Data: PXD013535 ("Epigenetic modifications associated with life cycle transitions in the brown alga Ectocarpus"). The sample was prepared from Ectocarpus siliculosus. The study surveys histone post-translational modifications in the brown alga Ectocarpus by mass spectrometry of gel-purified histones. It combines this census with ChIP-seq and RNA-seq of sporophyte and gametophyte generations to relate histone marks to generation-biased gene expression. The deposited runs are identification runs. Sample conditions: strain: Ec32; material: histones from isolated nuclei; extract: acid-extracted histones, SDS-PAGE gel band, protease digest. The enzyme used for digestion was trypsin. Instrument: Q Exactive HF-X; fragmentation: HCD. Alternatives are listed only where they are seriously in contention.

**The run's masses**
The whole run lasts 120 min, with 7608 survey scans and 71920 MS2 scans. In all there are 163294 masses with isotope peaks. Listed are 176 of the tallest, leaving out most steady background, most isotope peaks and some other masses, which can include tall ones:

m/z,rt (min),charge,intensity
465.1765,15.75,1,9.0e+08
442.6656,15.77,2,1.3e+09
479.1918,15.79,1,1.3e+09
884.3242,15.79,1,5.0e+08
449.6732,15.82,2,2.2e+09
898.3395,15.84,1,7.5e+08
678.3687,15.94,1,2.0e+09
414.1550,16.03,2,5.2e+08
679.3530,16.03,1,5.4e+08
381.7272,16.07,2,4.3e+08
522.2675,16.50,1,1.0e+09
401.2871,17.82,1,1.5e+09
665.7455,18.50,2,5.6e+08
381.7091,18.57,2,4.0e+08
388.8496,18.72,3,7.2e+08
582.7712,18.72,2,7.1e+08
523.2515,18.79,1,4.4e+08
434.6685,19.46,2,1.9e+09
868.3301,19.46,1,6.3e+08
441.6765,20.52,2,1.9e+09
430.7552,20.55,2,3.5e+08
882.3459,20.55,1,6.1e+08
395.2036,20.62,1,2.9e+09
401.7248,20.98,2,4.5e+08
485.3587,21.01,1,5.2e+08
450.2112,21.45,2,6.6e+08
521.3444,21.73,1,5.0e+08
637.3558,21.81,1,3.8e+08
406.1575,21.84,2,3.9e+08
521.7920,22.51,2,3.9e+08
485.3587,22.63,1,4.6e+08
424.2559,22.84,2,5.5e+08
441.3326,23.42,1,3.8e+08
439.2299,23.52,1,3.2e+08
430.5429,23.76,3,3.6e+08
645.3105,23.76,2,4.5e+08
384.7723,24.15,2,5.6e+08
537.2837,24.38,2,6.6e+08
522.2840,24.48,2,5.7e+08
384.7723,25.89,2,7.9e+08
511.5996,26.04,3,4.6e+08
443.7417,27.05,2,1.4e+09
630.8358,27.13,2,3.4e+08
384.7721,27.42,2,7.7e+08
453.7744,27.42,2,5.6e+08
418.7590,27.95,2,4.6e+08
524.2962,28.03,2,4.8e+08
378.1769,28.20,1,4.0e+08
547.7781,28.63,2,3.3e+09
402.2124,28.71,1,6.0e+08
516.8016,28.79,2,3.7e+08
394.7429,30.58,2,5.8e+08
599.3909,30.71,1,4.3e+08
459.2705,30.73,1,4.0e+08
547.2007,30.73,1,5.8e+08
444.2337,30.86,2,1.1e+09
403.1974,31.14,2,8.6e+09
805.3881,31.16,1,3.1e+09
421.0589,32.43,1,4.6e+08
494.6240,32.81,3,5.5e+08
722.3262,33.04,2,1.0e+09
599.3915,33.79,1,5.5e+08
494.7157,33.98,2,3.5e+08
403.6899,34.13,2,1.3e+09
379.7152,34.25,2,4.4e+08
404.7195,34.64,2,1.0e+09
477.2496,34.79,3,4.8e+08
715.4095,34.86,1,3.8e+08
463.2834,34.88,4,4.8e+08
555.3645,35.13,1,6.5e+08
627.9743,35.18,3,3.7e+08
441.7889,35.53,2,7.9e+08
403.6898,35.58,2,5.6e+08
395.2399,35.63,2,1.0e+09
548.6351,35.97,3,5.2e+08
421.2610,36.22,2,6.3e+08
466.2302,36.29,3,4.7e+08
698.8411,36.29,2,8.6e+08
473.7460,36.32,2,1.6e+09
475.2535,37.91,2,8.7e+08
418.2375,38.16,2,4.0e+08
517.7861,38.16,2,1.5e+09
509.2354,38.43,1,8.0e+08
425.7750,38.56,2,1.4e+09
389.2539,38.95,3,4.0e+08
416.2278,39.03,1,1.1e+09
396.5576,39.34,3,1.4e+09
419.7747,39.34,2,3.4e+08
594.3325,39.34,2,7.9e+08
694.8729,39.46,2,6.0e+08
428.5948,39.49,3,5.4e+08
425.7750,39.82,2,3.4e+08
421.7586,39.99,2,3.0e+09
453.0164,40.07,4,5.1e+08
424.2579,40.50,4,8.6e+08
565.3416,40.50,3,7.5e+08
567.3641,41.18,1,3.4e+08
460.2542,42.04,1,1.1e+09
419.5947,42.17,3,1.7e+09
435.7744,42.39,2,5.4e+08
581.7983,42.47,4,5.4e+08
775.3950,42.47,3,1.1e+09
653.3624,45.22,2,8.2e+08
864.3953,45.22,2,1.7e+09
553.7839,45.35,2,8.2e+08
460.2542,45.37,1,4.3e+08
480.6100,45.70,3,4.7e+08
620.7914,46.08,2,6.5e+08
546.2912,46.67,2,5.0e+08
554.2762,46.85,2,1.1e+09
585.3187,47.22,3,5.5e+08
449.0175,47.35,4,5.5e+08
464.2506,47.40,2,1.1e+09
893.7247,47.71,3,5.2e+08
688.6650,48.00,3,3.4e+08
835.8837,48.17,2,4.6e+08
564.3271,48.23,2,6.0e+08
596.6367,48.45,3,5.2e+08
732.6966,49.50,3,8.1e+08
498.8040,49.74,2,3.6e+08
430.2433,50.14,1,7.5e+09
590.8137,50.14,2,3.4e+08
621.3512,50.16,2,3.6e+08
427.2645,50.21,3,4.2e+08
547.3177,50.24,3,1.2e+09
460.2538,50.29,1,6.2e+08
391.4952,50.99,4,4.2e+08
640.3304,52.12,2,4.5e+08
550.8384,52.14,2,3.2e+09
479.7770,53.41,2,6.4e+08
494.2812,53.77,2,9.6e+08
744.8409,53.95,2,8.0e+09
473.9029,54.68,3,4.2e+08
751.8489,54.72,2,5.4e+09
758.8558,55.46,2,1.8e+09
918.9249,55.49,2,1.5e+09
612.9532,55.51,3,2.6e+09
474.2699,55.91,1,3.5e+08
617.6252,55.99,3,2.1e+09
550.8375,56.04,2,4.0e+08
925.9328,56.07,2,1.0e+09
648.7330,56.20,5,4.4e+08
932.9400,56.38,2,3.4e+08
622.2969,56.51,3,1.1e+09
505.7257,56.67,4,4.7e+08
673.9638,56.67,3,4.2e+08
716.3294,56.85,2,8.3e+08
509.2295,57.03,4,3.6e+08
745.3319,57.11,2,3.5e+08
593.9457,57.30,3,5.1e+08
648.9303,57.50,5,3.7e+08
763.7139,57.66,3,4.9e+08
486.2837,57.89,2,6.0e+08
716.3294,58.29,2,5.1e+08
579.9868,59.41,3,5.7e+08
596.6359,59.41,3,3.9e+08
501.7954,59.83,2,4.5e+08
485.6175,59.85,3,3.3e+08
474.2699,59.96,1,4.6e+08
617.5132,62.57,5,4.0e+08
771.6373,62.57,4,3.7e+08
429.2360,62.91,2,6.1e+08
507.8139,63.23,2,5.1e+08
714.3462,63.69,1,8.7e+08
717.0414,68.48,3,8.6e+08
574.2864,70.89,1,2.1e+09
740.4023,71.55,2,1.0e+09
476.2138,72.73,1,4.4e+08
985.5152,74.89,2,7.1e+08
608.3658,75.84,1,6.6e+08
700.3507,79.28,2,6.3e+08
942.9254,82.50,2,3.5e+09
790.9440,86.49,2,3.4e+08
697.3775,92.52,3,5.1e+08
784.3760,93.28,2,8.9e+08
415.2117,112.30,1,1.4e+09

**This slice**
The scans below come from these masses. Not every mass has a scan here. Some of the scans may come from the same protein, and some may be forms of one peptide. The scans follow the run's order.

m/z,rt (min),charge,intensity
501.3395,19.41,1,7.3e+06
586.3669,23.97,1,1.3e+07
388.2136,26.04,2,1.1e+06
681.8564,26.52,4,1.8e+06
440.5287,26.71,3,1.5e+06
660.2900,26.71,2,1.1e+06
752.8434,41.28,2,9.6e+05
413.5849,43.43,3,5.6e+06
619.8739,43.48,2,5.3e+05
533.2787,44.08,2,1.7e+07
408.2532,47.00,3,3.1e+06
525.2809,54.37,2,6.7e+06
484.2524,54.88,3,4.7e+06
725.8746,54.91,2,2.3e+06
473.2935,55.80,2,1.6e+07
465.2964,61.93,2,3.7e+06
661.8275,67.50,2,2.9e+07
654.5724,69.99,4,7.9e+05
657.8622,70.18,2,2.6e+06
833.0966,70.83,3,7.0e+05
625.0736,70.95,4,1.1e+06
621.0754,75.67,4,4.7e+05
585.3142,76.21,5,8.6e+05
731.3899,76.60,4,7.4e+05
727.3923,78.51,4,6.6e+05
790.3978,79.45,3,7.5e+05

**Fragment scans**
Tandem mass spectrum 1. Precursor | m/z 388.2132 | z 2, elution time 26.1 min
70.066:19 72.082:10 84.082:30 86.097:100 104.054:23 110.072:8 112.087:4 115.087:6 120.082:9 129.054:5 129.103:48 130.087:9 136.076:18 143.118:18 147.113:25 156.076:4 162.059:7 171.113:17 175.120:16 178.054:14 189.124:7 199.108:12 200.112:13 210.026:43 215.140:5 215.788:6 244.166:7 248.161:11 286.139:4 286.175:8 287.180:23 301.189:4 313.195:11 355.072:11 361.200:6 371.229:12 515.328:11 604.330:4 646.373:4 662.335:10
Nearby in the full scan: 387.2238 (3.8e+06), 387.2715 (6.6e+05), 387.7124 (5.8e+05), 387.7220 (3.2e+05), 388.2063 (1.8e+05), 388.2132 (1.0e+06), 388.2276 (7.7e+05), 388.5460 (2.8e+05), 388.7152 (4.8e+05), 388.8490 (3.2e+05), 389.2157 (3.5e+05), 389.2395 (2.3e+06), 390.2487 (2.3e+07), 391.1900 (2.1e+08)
Interpreted peaks: {"y1+": 147.11, "y2+": 248.16, "y6+": 662.34, "b2+": 171.11, "b3+": 286.14, "y1-H2O+": 129.10, "y1-NH3+": 130.09, "a2+": 143.12, "K-NH3 immonium": 84.08, "L/I immonium": 86.10}
Proposed peptides:
#1 IGDIETK (near certain)
Source protein: Prefoldin subunit 5 (Esi_0031_0154, D8LL05)

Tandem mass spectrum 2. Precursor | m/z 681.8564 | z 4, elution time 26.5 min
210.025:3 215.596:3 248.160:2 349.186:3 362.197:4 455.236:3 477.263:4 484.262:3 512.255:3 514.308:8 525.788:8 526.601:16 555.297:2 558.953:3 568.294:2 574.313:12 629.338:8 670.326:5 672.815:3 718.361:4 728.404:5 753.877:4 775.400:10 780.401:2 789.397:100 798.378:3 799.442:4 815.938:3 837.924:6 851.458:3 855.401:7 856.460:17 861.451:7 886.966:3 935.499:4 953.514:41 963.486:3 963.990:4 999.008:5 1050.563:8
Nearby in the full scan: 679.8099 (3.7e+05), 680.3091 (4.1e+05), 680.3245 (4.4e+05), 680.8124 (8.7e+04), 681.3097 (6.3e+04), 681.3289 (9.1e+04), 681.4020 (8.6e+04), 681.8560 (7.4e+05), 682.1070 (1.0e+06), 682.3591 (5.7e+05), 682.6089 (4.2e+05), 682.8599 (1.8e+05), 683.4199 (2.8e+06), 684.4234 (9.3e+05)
Interpreted peaks: -
Proposed peptides: unknown

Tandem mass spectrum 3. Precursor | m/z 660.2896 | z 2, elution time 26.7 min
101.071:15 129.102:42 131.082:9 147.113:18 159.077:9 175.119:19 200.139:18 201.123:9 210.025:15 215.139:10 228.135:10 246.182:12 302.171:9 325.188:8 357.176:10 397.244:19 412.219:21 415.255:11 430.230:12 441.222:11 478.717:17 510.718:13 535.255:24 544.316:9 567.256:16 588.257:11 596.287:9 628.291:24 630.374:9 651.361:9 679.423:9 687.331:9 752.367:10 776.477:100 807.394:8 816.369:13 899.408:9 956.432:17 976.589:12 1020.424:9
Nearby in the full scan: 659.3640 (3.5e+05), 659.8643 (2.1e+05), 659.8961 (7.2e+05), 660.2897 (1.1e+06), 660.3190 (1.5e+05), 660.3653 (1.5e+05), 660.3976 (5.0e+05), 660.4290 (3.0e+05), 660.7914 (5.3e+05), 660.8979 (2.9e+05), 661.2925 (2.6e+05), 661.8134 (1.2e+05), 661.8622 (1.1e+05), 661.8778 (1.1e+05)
Interpreted peaks: {"y1+": 175.12, "y3+": 441.22, "y4+": 588.26, "y5+": 687.33, "y6+": 816.37, "y8+": 1020.42, "y8++": 510.72, "y9++": 567.26, "b4+": 357.18, "y6-CH4SO+": 752.37, "y7-CH4SO+": 899.41, "y8-CH4SO+": 956.43, "y8-CH4SO++": 478.72, "y9-CH4SO++": 535.26, "a2+": 159.08, "parent-CH4SO++": 628.29}
Proposed peptides:
#1 ADLGM(+15.99)EVM(+15.99)HER (near certain)
Source protein: Photosystem II protein D1 (psbA, P24726)

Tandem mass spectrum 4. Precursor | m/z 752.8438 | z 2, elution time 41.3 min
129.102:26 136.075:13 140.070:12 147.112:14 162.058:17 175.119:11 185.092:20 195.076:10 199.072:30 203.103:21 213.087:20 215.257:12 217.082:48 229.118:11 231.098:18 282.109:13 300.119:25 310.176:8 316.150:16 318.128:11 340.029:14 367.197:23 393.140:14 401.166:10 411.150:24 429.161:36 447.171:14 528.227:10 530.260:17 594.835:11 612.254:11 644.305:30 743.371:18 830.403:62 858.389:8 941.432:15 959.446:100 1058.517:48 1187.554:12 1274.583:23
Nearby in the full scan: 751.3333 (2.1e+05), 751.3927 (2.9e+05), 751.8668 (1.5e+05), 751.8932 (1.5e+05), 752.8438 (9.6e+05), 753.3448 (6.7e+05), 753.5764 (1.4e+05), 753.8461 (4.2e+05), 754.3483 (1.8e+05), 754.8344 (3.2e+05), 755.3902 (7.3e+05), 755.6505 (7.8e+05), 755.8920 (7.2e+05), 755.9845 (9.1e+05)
Interpreted peaks: {"y1+": 147.11, "y2+": 310.18, "y3+": 367.20, "y4+": 530.26, "y5+": 644.31, "y6+": 743.37, "y7+": 830.40, "y8+": 959.45, "y9+": 1058.52, "y10+": 1187.55, "y11+": 1274.58, "b2+": 231.10, "b3+": 318.13, "b4+": 447.17, "y1-H2O+": 129.10, "y8-H2O+": 941.43, "b2-H2O+": 213.09, "b3-H2O+": 300.12, "b4-H2O+": 429.16, "b5-H2O+": 528.23, "a2+": 203.10, "SE-H2O internal": 199.07, "SE internal": 217.08, "EV internal": 229.12, "SEV internal": 316.15, "Y immonium": 136.08}
Proposed peptides:
#1 ETSEVESVNYGYK (near certain)
Source protein: Photosystem II protein D1 (psbA, P24726)

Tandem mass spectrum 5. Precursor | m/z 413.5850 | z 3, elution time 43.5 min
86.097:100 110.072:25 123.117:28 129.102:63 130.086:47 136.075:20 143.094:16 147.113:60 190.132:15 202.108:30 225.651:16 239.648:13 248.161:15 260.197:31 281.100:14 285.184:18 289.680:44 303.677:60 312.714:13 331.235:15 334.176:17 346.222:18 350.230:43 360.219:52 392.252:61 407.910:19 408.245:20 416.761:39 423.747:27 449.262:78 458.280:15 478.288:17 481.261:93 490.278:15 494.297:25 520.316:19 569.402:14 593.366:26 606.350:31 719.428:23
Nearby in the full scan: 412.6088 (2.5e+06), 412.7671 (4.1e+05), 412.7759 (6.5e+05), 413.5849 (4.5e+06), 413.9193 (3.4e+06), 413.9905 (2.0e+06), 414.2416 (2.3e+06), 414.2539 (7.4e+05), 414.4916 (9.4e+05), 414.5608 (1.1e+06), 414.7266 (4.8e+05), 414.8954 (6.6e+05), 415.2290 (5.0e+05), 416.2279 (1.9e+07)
Interpreted peaks: {"y1+": 147.11, "y2+": 260.20, "y4+": 520.32, "b4+": 478.29, "b4++": 239.65, "b5+": 606.35, "b5++": 303.68, "b6+": 719.43, "b6++": 360.22, "b7++": 416.76, "b8++": 490.28, "y1-H2O+": 129.10, "y1-NH3+": 130.09, "y5-CH4SO+": 569.40, "b7-NH3++": 408.25, "parent-CH4SO+++": 392.25, "parent-NH3+++": 407.91, "L/I immonium": 86.10, "H immonium": 110.07}
Proposed peptides:
#1 HRLAQLLM(+15.99)IK (near certain)
Source protein: Large ribosomal subunit protein uL29c (rpl29, D1J744)

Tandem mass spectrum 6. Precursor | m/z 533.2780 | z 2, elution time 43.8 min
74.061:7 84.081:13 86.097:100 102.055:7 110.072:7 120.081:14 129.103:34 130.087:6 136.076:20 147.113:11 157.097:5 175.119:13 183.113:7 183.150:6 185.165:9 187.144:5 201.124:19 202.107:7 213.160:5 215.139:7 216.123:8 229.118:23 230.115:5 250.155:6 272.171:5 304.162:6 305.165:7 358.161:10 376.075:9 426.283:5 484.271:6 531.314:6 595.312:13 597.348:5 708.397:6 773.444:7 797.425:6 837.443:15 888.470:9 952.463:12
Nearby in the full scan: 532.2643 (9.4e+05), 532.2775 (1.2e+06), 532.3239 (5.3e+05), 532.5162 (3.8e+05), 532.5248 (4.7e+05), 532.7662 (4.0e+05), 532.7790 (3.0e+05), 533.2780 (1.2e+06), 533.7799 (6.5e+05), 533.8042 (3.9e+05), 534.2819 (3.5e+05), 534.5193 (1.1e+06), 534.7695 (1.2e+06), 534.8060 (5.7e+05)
Interpreted peaks: {"y1+": 147.11, "y5+": 595.31, "y6+": 708.40, "y7+": 837.44, "y8+": 952.46, "b2+": 229.12, "b3+": 358.16, "y1-H2O+": 129.10, "y1-NH3+": 130.09, "y5-CH4SO+": 531.31, "y7-CH4SO+": 773.44, "y8-CH4SO+": 888.47, "a2+": 201.12, "IT-CO internal": 187.14, "IT internal": 215.14, "T immonium": 74.06, "K-NH3 immonium": 84.08, "L/I immonium": 86.10, "E immonium": 102.06}
Proposed peptides:
#1 IDEITM(+15.99)LSK (near certain)
Source protein: Large ribosomal subunit protein uL29c (rpl29, D1J744)

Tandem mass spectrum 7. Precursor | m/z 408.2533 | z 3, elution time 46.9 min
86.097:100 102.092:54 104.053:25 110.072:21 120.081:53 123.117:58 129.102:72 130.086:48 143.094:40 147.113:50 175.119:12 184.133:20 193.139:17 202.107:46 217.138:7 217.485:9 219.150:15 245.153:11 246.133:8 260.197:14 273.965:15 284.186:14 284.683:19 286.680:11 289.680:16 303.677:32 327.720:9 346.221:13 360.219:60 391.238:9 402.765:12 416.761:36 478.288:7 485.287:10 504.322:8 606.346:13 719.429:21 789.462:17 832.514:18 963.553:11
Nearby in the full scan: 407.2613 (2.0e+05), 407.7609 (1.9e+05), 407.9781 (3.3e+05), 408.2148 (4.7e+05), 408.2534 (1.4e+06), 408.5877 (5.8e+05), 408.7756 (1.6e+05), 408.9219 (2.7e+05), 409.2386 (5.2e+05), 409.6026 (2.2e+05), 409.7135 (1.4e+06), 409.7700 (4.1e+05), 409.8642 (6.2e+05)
Relative to scan 5, the neutral mass is about 16.00 Da lighter. Recurring here: scan 5's b4+, b5+, b5++, b6+, b6++, b7++, y1+ and y2+. Shifted by that mass: scan 5's y4+ to 504.32.
Interpreted peaks: {"y1+": 147.11, "y2+": 260.20, "y3+": 391.24, "y4+": 504.32, "b4+": 478.29, "b5+": 606.35, "b5++": 303.68, "b6+": 719.43, "b6++": 360.22, "b7+": 832.51, "b7++": 416.76, "b8+": 963.55, "y1-H2O+": 129.10, "y1-NH3+": 130.09, "L/I immonium": 86.10, "M immonium": 104.05, "H immonium": 110.07}
Proposed peptides:
#1 HRLAQLLMIK (near certain)
Source protein: Large ribosomal subunit protein uL29c (rpl29, D1J744)

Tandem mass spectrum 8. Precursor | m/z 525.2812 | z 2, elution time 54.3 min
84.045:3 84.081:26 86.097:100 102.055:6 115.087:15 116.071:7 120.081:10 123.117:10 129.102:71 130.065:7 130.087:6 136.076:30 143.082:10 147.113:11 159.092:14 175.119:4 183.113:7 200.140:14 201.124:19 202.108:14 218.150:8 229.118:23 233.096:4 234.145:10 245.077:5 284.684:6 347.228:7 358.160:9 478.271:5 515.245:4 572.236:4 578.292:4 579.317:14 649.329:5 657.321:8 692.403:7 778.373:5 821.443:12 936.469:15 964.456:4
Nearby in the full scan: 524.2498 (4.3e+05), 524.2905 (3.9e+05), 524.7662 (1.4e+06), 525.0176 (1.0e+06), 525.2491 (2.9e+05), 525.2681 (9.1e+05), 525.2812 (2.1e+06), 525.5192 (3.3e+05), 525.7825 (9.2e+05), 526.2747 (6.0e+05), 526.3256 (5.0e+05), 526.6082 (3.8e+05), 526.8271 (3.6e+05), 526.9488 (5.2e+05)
Compared with scan 6, this peptide measures about 15.99 Da lighter. The peaks in common include scan 6's b2+, b3+ and y1+. Shifted by that mass: scan 6's y5+ to 579.32, y6+ to 692.40, y7+ to 821.44, y8+ to 936.47.
Interpreted peaks: {"y1+": 147.11, "y2+": 234.15, "y3+": 347.23, "y4+": 478.27, "y5+": 579.32, "y6+": 692.40, "y7+": 821.44, "y8+": 936.47, "b2+": 229.12, "b3+": 358.16, "y1-H2O+": 129.10, "y1-NH3+": 130.09, "a2+": 201.12, "TM internal": 233.10, "DE internal": 245.08, "E-H2O immonium": 84.05, "K-NH3 immonium": 84.08, "L/I immonium": 86.10, "E immonium": 102.06}
Proposed peptides:
#1 IDEITMLSK (near certain)
Source protein: Large ribosomal subunit protein uL29c (rpl29, D1J744)
Probable co-eluting peptide: AAAKEADLYAKWEASSWAK, charge 4, m/z 524.77; its peaks: b2+ 143.08, y2+ 218.15, y5+ 578.29, y6+ 649.33, b7+ 657.32, y7+ 778.37, y8+ 964.46

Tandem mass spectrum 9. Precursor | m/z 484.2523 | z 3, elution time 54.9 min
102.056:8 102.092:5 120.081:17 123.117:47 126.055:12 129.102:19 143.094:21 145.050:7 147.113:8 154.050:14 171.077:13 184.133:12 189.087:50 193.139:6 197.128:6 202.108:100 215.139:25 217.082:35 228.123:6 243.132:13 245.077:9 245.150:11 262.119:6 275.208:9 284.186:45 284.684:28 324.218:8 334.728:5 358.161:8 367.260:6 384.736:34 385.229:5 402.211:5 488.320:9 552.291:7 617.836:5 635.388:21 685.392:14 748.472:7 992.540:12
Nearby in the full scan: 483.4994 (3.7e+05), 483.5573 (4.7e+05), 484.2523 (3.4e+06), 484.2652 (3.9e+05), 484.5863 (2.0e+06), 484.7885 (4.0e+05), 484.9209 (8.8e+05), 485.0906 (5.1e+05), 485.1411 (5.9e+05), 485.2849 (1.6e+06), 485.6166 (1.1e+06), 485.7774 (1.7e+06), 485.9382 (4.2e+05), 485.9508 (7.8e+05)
Interpreted peaks: {"y1+": 147.11, "y2+": 275.21, "y4+": 488.32, "y5+": 635.39, "y6+": 748.47, "y8+": 992.54, "y10++": 617.84, "b2+": 217.08, "y1-H2O+": 129.10, "y9-H2O++": 552.29, "a2+": 189.09, "LED internal": 358.16, "E immonium": 102.06, "F immonium": 120.08}
Proposed peptides:
#1 SELEDEIFNVKK (near certain)
Source protein: Large ribosomal subunit protein uL29c (rpl29, D1J744)

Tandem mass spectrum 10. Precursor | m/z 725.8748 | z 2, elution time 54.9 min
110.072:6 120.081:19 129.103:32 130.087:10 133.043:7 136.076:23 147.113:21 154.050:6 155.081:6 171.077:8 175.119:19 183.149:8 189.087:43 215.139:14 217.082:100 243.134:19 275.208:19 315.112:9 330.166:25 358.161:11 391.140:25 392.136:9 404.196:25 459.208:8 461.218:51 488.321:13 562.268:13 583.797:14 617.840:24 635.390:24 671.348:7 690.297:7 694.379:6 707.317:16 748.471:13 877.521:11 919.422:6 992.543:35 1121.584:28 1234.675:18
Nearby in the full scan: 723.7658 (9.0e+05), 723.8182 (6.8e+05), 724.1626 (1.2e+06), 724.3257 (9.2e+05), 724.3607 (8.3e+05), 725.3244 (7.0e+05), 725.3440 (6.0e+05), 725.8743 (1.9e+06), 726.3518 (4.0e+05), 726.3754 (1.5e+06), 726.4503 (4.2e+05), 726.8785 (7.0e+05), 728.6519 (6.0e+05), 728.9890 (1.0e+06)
The same neutral mass as scan 9, in a different charge state and at about the same time. Shared peaks include scan 9's b2+, y1+, y2+, y4+, y5+, y6+, y8+ and y10++.
Interpreted peaks: {"y1+": 147.11, "y2+": 275.21, "y4+": 488.32, "y5+": 635.39, "y6+": 748.47, "y7+": 877.52, "y8+": 992.54, "y9+": 1121.58, "y10+": 1234.68, "y10++": 617.84, "b2+": 217.08, "b3+": 330.17, "b4+": 459.21, "y1-H2O+": 129.10, "y1-NH3+": 130.09, "a2+": 189.09, "EL-CO internal": 215.14, "EL internal": 243.13, "LED internal": 358.16, "F immonium": 120.08}
Proposed peptides:
#1 SELEDEIFNVKK (near certain)
Source protein: Large ribosomal subunit protein uL29c (rpl29, D1J744)

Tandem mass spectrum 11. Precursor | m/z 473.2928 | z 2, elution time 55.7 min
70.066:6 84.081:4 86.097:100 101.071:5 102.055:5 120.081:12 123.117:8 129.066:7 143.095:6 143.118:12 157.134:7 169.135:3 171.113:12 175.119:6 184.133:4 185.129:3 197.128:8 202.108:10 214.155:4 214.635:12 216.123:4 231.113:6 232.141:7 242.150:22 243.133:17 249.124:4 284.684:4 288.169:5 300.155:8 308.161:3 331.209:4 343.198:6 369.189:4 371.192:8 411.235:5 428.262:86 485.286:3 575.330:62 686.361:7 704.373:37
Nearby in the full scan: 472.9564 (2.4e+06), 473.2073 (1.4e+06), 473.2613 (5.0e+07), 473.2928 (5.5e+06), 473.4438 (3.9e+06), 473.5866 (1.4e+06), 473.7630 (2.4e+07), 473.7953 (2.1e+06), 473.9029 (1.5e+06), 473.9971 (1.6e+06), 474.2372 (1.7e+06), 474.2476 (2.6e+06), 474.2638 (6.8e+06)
Interpreted peaks: {"b2+": 185.13, "a2+": 157.13, "K-NH3 immonium": 84.08, "L/I immonium": 86.10, "Q immonium": 101.07}
Proposed peptides:
#1 LAQLLM(+15.99)IK (long shot)
Source protein: Large ribosomal subunit protein uL29c (rpl29, D1J744), if the peptide is right

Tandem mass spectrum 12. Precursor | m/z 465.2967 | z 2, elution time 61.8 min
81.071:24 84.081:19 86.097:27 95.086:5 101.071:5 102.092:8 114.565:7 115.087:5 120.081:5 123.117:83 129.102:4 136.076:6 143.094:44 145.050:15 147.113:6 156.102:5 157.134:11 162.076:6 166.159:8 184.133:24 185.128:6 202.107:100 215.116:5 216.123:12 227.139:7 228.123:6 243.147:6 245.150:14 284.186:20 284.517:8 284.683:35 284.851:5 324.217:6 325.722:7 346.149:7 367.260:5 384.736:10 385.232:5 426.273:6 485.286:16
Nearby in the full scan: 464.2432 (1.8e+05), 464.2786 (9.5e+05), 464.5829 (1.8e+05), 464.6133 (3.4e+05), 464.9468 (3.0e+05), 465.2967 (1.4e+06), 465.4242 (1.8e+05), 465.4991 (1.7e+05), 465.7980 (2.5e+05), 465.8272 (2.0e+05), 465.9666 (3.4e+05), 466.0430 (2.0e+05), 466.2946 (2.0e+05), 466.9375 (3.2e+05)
Relative to scan 7, this peptide measures about 293.16 Da lighter. Shared peaks include that scan's y1+. Moved by the same mass: that scan's b4+ to 185.13 (b2+ here), b6+ to 426.27 (b4+ here).
Interpreted peaks: {"y1+": 147.11, "b2+": 185.13, "b4+": 426.27, "y1-H2O+": 129.10, "a2+": 157.13, "K-NH3 immonium": 84.08, "L/I immonium": 86.10, "Q immonium": 101.07}
Proposed peptides:
#1 LAQLLMIK (very likely)
Source protein: Large ribosomal subunit protein uL29c (rpl29, D1J744)

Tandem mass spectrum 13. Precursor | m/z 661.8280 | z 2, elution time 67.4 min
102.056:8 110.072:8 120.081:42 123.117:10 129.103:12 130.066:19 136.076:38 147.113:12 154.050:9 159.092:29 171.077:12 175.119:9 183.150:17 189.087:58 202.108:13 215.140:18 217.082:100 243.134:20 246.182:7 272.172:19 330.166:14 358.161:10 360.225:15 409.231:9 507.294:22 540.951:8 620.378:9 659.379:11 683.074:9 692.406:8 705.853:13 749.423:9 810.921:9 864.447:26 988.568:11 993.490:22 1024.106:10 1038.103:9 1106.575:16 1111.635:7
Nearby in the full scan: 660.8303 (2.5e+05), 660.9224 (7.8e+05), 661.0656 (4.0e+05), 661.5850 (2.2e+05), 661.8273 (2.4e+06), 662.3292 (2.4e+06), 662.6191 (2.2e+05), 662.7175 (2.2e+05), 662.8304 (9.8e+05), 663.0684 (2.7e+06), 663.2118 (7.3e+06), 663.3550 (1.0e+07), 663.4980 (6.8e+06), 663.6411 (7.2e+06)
Against scan 10, the neutral mass is about 128.09 Da lighter. Shared peaks include scan 10's b2+, b3+ and y1+. Shifted by that mass: scan 10's y4+ to 360.23 (y3+ here), y5+ to 507.29 (y4+ here), y6+ to 620.38 (y5+ here), y7+ to 749.42 (y6+ here), y8+ to 864.45 (y7+ here).
Interpreted peaks: {"y1+": 147.11, "y2+": 246.18, "y3+": 360.23, "y4+": 507.29, "y5+": 620.38, "y6+": 749.42, "y7+": 864.45, "y8+": 993.49, "y9+": 1106.58, "b2+": 217.08, "b3+": 330.17, "y1-H2O+": 129.10, "a2+": 189.09, "EL-CO internal": 215.14, "EL internal": 243.13, "LED internal": 358.16, "E immonium": 102.06, "F immonium": 120.08}
Proposed peptides:
#1 SELEDEIFNVK (near certain)
Source protein: Large ribosomal subunit protein uL29c (rpl29, D1J744)

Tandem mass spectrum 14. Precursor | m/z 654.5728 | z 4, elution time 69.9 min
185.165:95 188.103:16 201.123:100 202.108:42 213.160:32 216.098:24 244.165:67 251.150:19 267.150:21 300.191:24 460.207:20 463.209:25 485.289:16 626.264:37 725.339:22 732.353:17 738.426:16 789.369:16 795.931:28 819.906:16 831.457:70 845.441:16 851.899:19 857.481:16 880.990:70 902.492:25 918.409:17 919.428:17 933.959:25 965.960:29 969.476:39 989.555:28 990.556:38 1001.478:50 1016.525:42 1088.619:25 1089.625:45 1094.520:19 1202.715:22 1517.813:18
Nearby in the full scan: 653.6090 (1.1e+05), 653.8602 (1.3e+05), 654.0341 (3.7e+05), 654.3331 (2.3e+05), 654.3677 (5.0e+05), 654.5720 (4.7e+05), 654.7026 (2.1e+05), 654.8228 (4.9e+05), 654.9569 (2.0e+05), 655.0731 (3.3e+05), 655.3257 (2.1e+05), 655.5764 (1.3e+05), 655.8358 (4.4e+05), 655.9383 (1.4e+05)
Interpreted peaks: {"y14++": 851.90, "y16++": 965.96, "y17++": 1001.48, "y18++": 1094.52, "b2+": 213.16, "y14-CH4SO++": 819.91, "y16-CH4SO++": 933.96, "y17-CH4SO++": 969.48, "a2+": 185.17}
Proposed peptides:
#1 VINTWADIINRADLGM(+15.99)EVM(+15.99)HER (toss-up)
Source protein: Photosystem II protein D1 (psbA, P24726), if the peptide is right

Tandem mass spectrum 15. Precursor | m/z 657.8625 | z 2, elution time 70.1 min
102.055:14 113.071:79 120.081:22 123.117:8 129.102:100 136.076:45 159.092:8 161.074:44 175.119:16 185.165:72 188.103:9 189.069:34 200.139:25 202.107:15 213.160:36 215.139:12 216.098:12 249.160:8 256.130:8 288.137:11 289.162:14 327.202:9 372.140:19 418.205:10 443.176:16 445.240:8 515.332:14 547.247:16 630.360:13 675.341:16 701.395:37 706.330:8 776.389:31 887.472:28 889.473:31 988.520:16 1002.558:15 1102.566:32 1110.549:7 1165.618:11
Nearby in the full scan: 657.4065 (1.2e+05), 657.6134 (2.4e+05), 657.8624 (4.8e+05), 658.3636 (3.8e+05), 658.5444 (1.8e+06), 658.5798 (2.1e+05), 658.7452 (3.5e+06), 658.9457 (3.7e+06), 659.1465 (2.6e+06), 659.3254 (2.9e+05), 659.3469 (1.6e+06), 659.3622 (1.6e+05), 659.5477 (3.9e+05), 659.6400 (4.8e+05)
Interpreted peaks: {"y1+": 175.12, "y2+": 289.16, "y4+": 515.33, "y5+": 630.36, "y6+": 701.40, "y7+": 887.47, "y8+": 988.52, "y9+": 1102.57, "b2+": 213.16, "b3+": 327.20, "a2+": 185.17, "W immonium": 159.09}
Proposed peptides:
#1 VINTWADIINR (near certain)
Source protein: Photosystem II protein D1 (psbA, P24726)
Probable co-eluting peptide: GMVLAKPGTITPHNTFESELYILTKEEGGR, charge 5, m/z 658.54; its peaks: b2+ 189.07, b3+ 288.14, y4+ 418.21, y5+ 547.25, y6+ 675.34, y7+ 776.39, y8+ 889.47, y9+ 1002.56, y10+ 1165.62

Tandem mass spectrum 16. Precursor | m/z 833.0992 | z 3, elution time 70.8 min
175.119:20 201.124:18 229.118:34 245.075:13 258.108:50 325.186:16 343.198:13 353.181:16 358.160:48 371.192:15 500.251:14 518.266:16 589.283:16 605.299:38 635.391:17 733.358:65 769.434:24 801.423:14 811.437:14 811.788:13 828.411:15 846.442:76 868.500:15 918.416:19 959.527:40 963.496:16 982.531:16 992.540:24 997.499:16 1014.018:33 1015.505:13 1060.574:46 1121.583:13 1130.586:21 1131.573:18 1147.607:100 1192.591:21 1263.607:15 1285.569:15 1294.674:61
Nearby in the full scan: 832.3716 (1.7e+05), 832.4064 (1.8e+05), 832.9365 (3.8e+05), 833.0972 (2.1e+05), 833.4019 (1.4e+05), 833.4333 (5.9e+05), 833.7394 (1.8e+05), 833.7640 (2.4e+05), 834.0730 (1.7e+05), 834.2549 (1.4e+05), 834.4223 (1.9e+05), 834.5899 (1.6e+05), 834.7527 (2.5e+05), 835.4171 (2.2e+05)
Against scan 9, this peptide measures about 1046.54 Da heavier. The peaks in common include scan 9's y5+ and y8+. Shifted by that mass: scan 9's b2+ to 1263.61 (b11+ here).
Interpreted peaks: {"y5+": 635.39, "y8+": 992.54, "y9+": 1121.58, "y16++": 963.50, "y17++": 1014.02, "y20++": 1192.59, "b2+": 229.12, "b3+": 358.16, "b11+": 1263.61, "a2+": 201.12}
Proposed peptides:
#1 IDEITM(+15.99)LSKSELEDEIFNVKK (very likely)
Source protein: Large ribosomal subunit protein uL29c (rpl29, D1J744)

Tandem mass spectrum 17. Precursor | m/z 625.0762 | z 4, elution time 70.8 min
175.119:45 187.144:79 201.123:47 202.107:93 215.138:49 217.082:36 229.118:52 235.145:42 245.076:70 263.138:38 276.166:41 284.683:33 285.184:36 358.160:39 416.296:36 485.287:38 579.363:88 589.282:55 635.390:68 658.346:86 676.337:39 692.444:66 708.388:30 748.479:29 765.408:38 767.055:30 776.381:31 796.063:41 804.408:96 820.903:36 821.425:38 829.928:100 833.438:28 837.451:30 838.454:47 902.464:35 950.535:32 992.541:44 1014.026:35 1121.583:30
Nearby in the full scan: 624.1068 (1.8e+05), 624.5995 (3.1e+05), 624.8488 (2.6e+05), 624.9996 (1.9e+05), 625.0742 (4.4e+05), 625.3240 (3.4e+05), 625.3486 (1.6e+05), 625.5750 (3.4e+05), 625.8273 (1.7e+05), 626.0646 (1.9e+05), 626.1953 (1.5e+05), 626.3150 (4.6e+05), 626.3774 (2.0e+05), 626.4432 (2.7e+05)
Same neutral mass as scan 16, in a different charge state and at about the same time. The peaks in common include that scan's b2+, b3+, y5+, y8+, y9+ and y17++.
Interpreted peaks: {"y5+": 635.39, "y6+": 748.48, "y8+": 992.54, "y9+": 1121.58, "y14++": 833.44, "y17++": 1014.03, "b2+": 229.12, "b3+": 358.16, "a2+": 201.12}
Proposed peptides:
#1 IDEITM(+15.99)LSKSELEDEIFNVKK (very likely)
Source protein: Large ribosomal subunit protein uL29c (rpl29, D1J744)

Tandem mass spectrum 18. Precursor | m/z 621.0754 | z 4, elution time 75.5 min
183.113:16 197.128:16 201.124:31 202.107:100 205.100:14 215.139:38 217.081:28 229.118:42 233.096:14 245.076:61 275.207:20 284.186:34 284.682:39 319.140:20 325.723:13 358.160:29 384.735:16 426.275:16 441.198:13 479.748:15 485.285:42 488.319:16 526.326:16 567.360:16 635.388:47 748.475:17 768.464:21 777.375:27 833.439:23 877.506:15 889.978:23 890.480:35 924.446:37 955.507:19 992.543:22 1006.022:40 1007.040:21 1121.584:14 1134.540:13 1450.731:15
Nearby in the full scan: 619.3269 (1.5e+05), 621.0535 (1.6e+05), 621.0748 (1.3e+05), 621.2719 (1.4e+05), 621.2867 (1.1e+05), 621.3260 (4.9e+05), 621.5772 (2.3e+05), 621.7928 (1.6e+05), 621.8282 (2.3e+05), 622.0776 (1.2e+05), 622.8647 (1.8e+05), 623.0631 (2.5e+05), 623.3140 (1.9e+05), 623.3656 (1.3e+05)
Relative to scan 17, the neutral mass is about 16.00 Da lighter. The peaks in common include scan 17's b2+, b3+, y5+, y6+, y8+, y9+ and y14++. Shifted by that mass, divided by the ion's charge: scan 17's y17++ to 1006.02.
Interpreted peaks: {"y2+": 275.21, "y4+": 488.32, "y5+": 635.39, "y6+": 748.48, "y7+": 877.51, "y8+": 992.54, "y9+": 1121.58, "y12+": 1450.73, "y14++": 833.44, "y15++": 889.98, "y16++": 955.51, "y17++": 1006.02, "b2+": 229.12, "b3+": 358.16, "a2+": 201.12, "y15++ M+1": 890.48}
Proposed peptides:
#1 IDEITMLSKSELEDEIFNVKK (near certain)
Source protein: Large ribosomal subunit protein uL29c (rpl29, D1J744)

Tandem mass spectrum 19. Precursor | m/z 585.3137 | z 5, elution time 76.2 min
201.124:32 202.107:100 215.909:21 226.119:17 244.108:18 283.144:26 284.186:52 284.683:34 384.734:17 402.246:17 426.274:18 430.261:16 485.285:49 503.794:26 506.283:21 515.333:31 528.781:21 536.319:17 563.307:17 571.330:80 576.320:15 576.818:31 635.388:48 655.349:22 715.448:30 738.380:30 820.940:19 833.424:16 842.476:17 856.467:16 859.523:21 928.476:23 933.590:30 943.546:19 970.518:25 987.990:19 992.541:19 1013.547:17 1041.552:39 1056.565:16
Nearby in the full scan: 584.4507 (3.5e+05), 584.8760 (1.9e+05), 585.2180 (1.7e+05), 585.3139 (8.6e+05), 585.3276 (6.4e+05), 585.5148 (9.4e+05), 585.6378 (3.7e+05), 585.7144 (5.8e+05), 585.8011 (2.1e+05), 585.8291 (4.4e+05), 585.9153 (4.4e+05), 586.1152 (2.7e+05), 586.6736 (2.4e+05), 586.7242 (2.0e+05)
Interpreted peaks: {"y5+": 635.39, "y8+": 992.54, "b2+": 201.12, "b4+": 426.27, "y7-H2O++": 430.26}
Proposed peptides:
#1 SLPKIDEITM(+15.99)LSKSELEDEIFNVKK (toss-up)
Source protein: Large ribosomal subunit protein uL29c (rpl29, D1J744), if the peptide is right

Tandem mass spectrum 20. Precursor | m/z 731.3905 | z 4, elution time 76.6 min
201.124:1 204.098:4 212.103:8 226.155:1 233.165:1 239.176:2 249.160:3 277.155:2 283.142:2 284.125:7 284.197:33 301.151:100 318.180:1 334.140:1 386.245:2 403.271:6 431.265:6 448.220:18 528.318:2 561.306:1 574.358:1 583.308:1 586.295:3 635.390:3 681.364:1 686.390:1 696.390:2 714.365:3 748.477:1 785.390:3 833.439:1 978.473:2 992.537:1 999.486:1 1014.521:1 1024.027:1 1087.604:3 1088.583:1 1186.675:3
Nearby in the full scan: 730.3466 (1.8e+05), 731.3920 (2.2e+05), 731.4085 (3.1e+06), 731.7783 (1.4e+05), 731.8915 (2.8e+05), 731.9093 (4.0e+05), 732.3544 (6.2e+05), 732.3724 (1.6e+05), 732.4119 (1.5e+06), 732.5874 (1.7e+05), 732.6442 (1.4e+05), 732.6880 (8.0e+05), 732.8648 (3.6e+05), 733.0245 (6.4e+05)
Against scan 17, the neutral mass is about 425.26 Da heavier. The peaks in common include that scan's y5+, y6+, y8+ and y14++.
Interpreted peaks: {"y5+": 635.39, "y6+": 748.48, "y8+": 992.54, "y9++": 561.31, "y14++": 833.44, "y23++++": 681.36, "b2+": 201.12, "b18-H2O++": 1014.52}
Proposed peptides:
#1 SLPKIDEITM(+15.99)LSKSELEDEIFNVKK (very likely)
Source protein: Large ribosomal subunit protein uL29c (rpl29, D1J744)

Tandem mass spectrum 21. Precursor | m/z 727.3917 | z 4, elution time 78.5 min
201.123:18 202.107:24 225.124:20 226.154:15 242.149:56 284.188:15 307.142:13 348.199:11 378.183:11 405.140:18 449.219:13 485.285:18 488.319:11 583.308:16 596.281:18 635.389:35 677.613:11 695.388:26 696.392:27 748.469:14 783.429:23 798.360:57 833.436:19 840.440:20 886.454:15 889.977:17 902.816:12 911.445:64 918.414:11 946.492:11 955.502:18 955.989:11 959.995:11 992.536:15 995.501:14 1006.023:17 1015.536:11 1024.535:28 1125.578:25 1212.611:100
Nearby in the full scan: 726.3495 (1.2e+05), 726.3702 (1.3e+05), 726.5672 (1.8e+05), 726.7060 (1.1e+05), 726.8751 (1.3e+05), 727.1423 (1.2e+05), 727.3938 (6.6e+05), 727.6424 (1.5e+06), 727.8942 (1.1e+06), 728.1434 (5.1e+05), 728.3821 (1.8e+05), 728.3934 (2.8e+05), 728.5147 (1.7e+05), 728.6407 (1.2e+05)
Relative to scan 20, the neutral mass is about 16.00 Da lighter. The peaks in common include that scan's b2+, y5+, y6+, y8+ and y14++.
Interpreted peaks: {"y4+": 488.32, "y5+": 635.39, "y6+": 748.47, "y8+": 992.54, "y14++": 833.44, "y15++": 889.98, "y16++": 955.50, "y17++": 1006.02, "y23+++": 902.82, "b2+": 201.12, "b7+": 783.43, "b18++": 1015.54, "y16-H2O++": 946.49, "PKIDE internal": 583.31, "PKIDEI internal": 696.39}
Proposed peptides:
#1 SLPKIDEITMLSKSELEDEIFNVKK (very likely)
Source protein: Large ribosomal subunit protein uL29c (rpl29, D1J744)

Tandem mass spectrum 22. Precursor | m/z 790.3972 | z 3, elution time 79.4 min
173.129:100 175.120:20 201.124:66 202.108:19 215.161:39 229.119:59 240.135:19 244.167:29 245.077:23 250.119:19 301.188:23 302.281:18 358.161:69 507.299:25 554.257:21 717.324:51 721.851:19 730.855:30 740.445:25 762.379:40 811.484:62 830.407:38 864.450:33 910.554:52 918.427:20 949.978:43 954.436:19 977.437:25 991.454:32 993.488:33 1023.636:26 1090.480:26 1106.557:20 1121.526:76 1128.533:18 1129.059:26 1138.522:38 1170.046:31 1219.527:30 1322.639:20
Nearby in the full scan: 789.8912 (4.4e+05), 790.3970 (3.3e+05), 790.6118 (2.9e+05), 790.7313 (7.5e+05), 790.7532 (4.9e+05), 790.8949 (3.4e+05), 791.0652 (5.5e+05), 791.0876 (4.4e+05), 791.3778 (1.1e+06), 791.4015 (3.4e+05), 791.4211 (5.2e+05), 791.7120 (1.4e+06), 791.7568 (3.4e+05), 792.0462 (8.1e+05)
Compared with scan 17, the neutral mass is about 128.11 Da lighter. The peaks in common include scan 17's b2+ and b3+. Moved by the same mass, divided by the ion's charge: scan 17's y8+ to 864.45 (y7+ here), y9+ to 993.49 (y8+ here), y17++ to 949.98 (y16++ here).
Interpreted peaks: {"y4+": 507.30, "y7+": 864.45, "y8+": 993.49, "y9+": 1106.56, "y11+": 1322.64, "y16++": 949.98, "y19++": 1128.53, "b2+": 229.12, "b3+": 358.16, "a2+": 201.12}
Proposed peptides:
#1 IDEITM(+15.99)LSKSELEDEIFNVK (very likely)
Source protein: Large ribosomal subunit protein uL29c (rpl29, D1J744)
Probable co-eluting peptide: RAGEM(+15.99)TADEIEKLVAIIQNPR, charge 3, m/z 790.75; its peaks: y1+ 175.12, y6+ 740.45, y9+ 1023.64, b10+ 1090.48, b11+ 1219.53

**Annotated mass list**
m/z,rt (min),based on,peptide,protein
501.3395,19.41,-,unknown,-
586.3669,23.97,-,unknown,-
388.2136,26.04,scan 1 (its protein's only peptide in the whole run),IGDIETK,Prefoldin subunit 5 (D8LL05) (rests on one peptide)
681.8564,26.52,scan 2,unknown,-
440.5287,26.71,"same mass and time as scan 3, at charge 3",ADLGM(+15.99)EVM(+15.99)HER,psbA
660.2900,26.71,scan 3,ADLGM(+15.99)EVM(+15.99)HER,psbA
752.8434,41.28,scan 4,ETSEVESVNYGYK,psbA
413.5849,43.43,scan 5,HRLAQLLM(+15.99)IK,rpl29
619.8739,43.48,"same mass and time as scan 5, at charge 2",HRLAQLLM(+15.99)IK,rpl29
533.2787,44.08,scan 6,IDEITM(+15.99)LSK,rpl29
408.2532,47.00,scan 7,HRLAQLLMIK,rpl29
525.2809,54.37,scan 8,IDEITMLSK,rpl29
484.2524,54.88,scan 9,SELEDEIFNVKK,rpl29
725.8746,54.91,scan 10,SELEDEIFNVKK,rpl29
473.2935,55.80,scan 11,LAQLLM(+15.99)IK (only a guess),"rpl29, if the peptide is right"
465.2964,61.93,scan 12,LAQLLMIK,rpl29
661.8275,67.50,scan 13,SELEDEIFNVK,rpl29
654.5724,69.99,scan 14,VINTWADIINRADLGM(+15.99)EVM(+15.99)HER (uncertain),"psbA, if the peptide is right"
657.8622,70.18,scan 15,VINTWADIINR,psbA
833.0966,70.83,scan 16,IDEITM(+15.99)LSKSELEDEIFNVKK,rpl29
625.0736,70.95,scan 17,IDEITM(+15.99)LSKSELEDEIFNVKK,rpl29
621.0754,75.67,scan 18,IDEITMLSKSELEDEIFNVKK,rpl29
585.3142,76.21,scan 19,SLPKIDEITM(+15.99)LSKSELEDEIFNVKK (uncertain),"rpl29, if the peptide is right"
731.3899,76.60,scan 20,SLPKIDEITM(+15.99)LSKSELEDEIFNVKK,rpl29
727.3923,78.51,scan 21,SLPKIDEITMLSKSELEDEIFNVKK,rpl29
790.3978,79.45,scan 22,IDEITM(+15.99)LSKSELEDEIFNVK,rpl29

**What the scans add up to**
- Scans 3, 4 and 15: 3 peptides of Photosystem II protein D1 (psbA, P24726). These scans cover residues 226-238 and 313-334 of its 360 residues. Scan 14 may belong here too.
- Scans 5, 6, 7, 8, 9, 10, 12, 13, 16, 17, 18, 20, 21 and 22: 8 peptides of Large ribosomal subunit protein uL29c (rpl29, D1J744). These scans cover residues 2-26 and 51-60 of its 64 residues. Scans 11 and 19 may belong here too.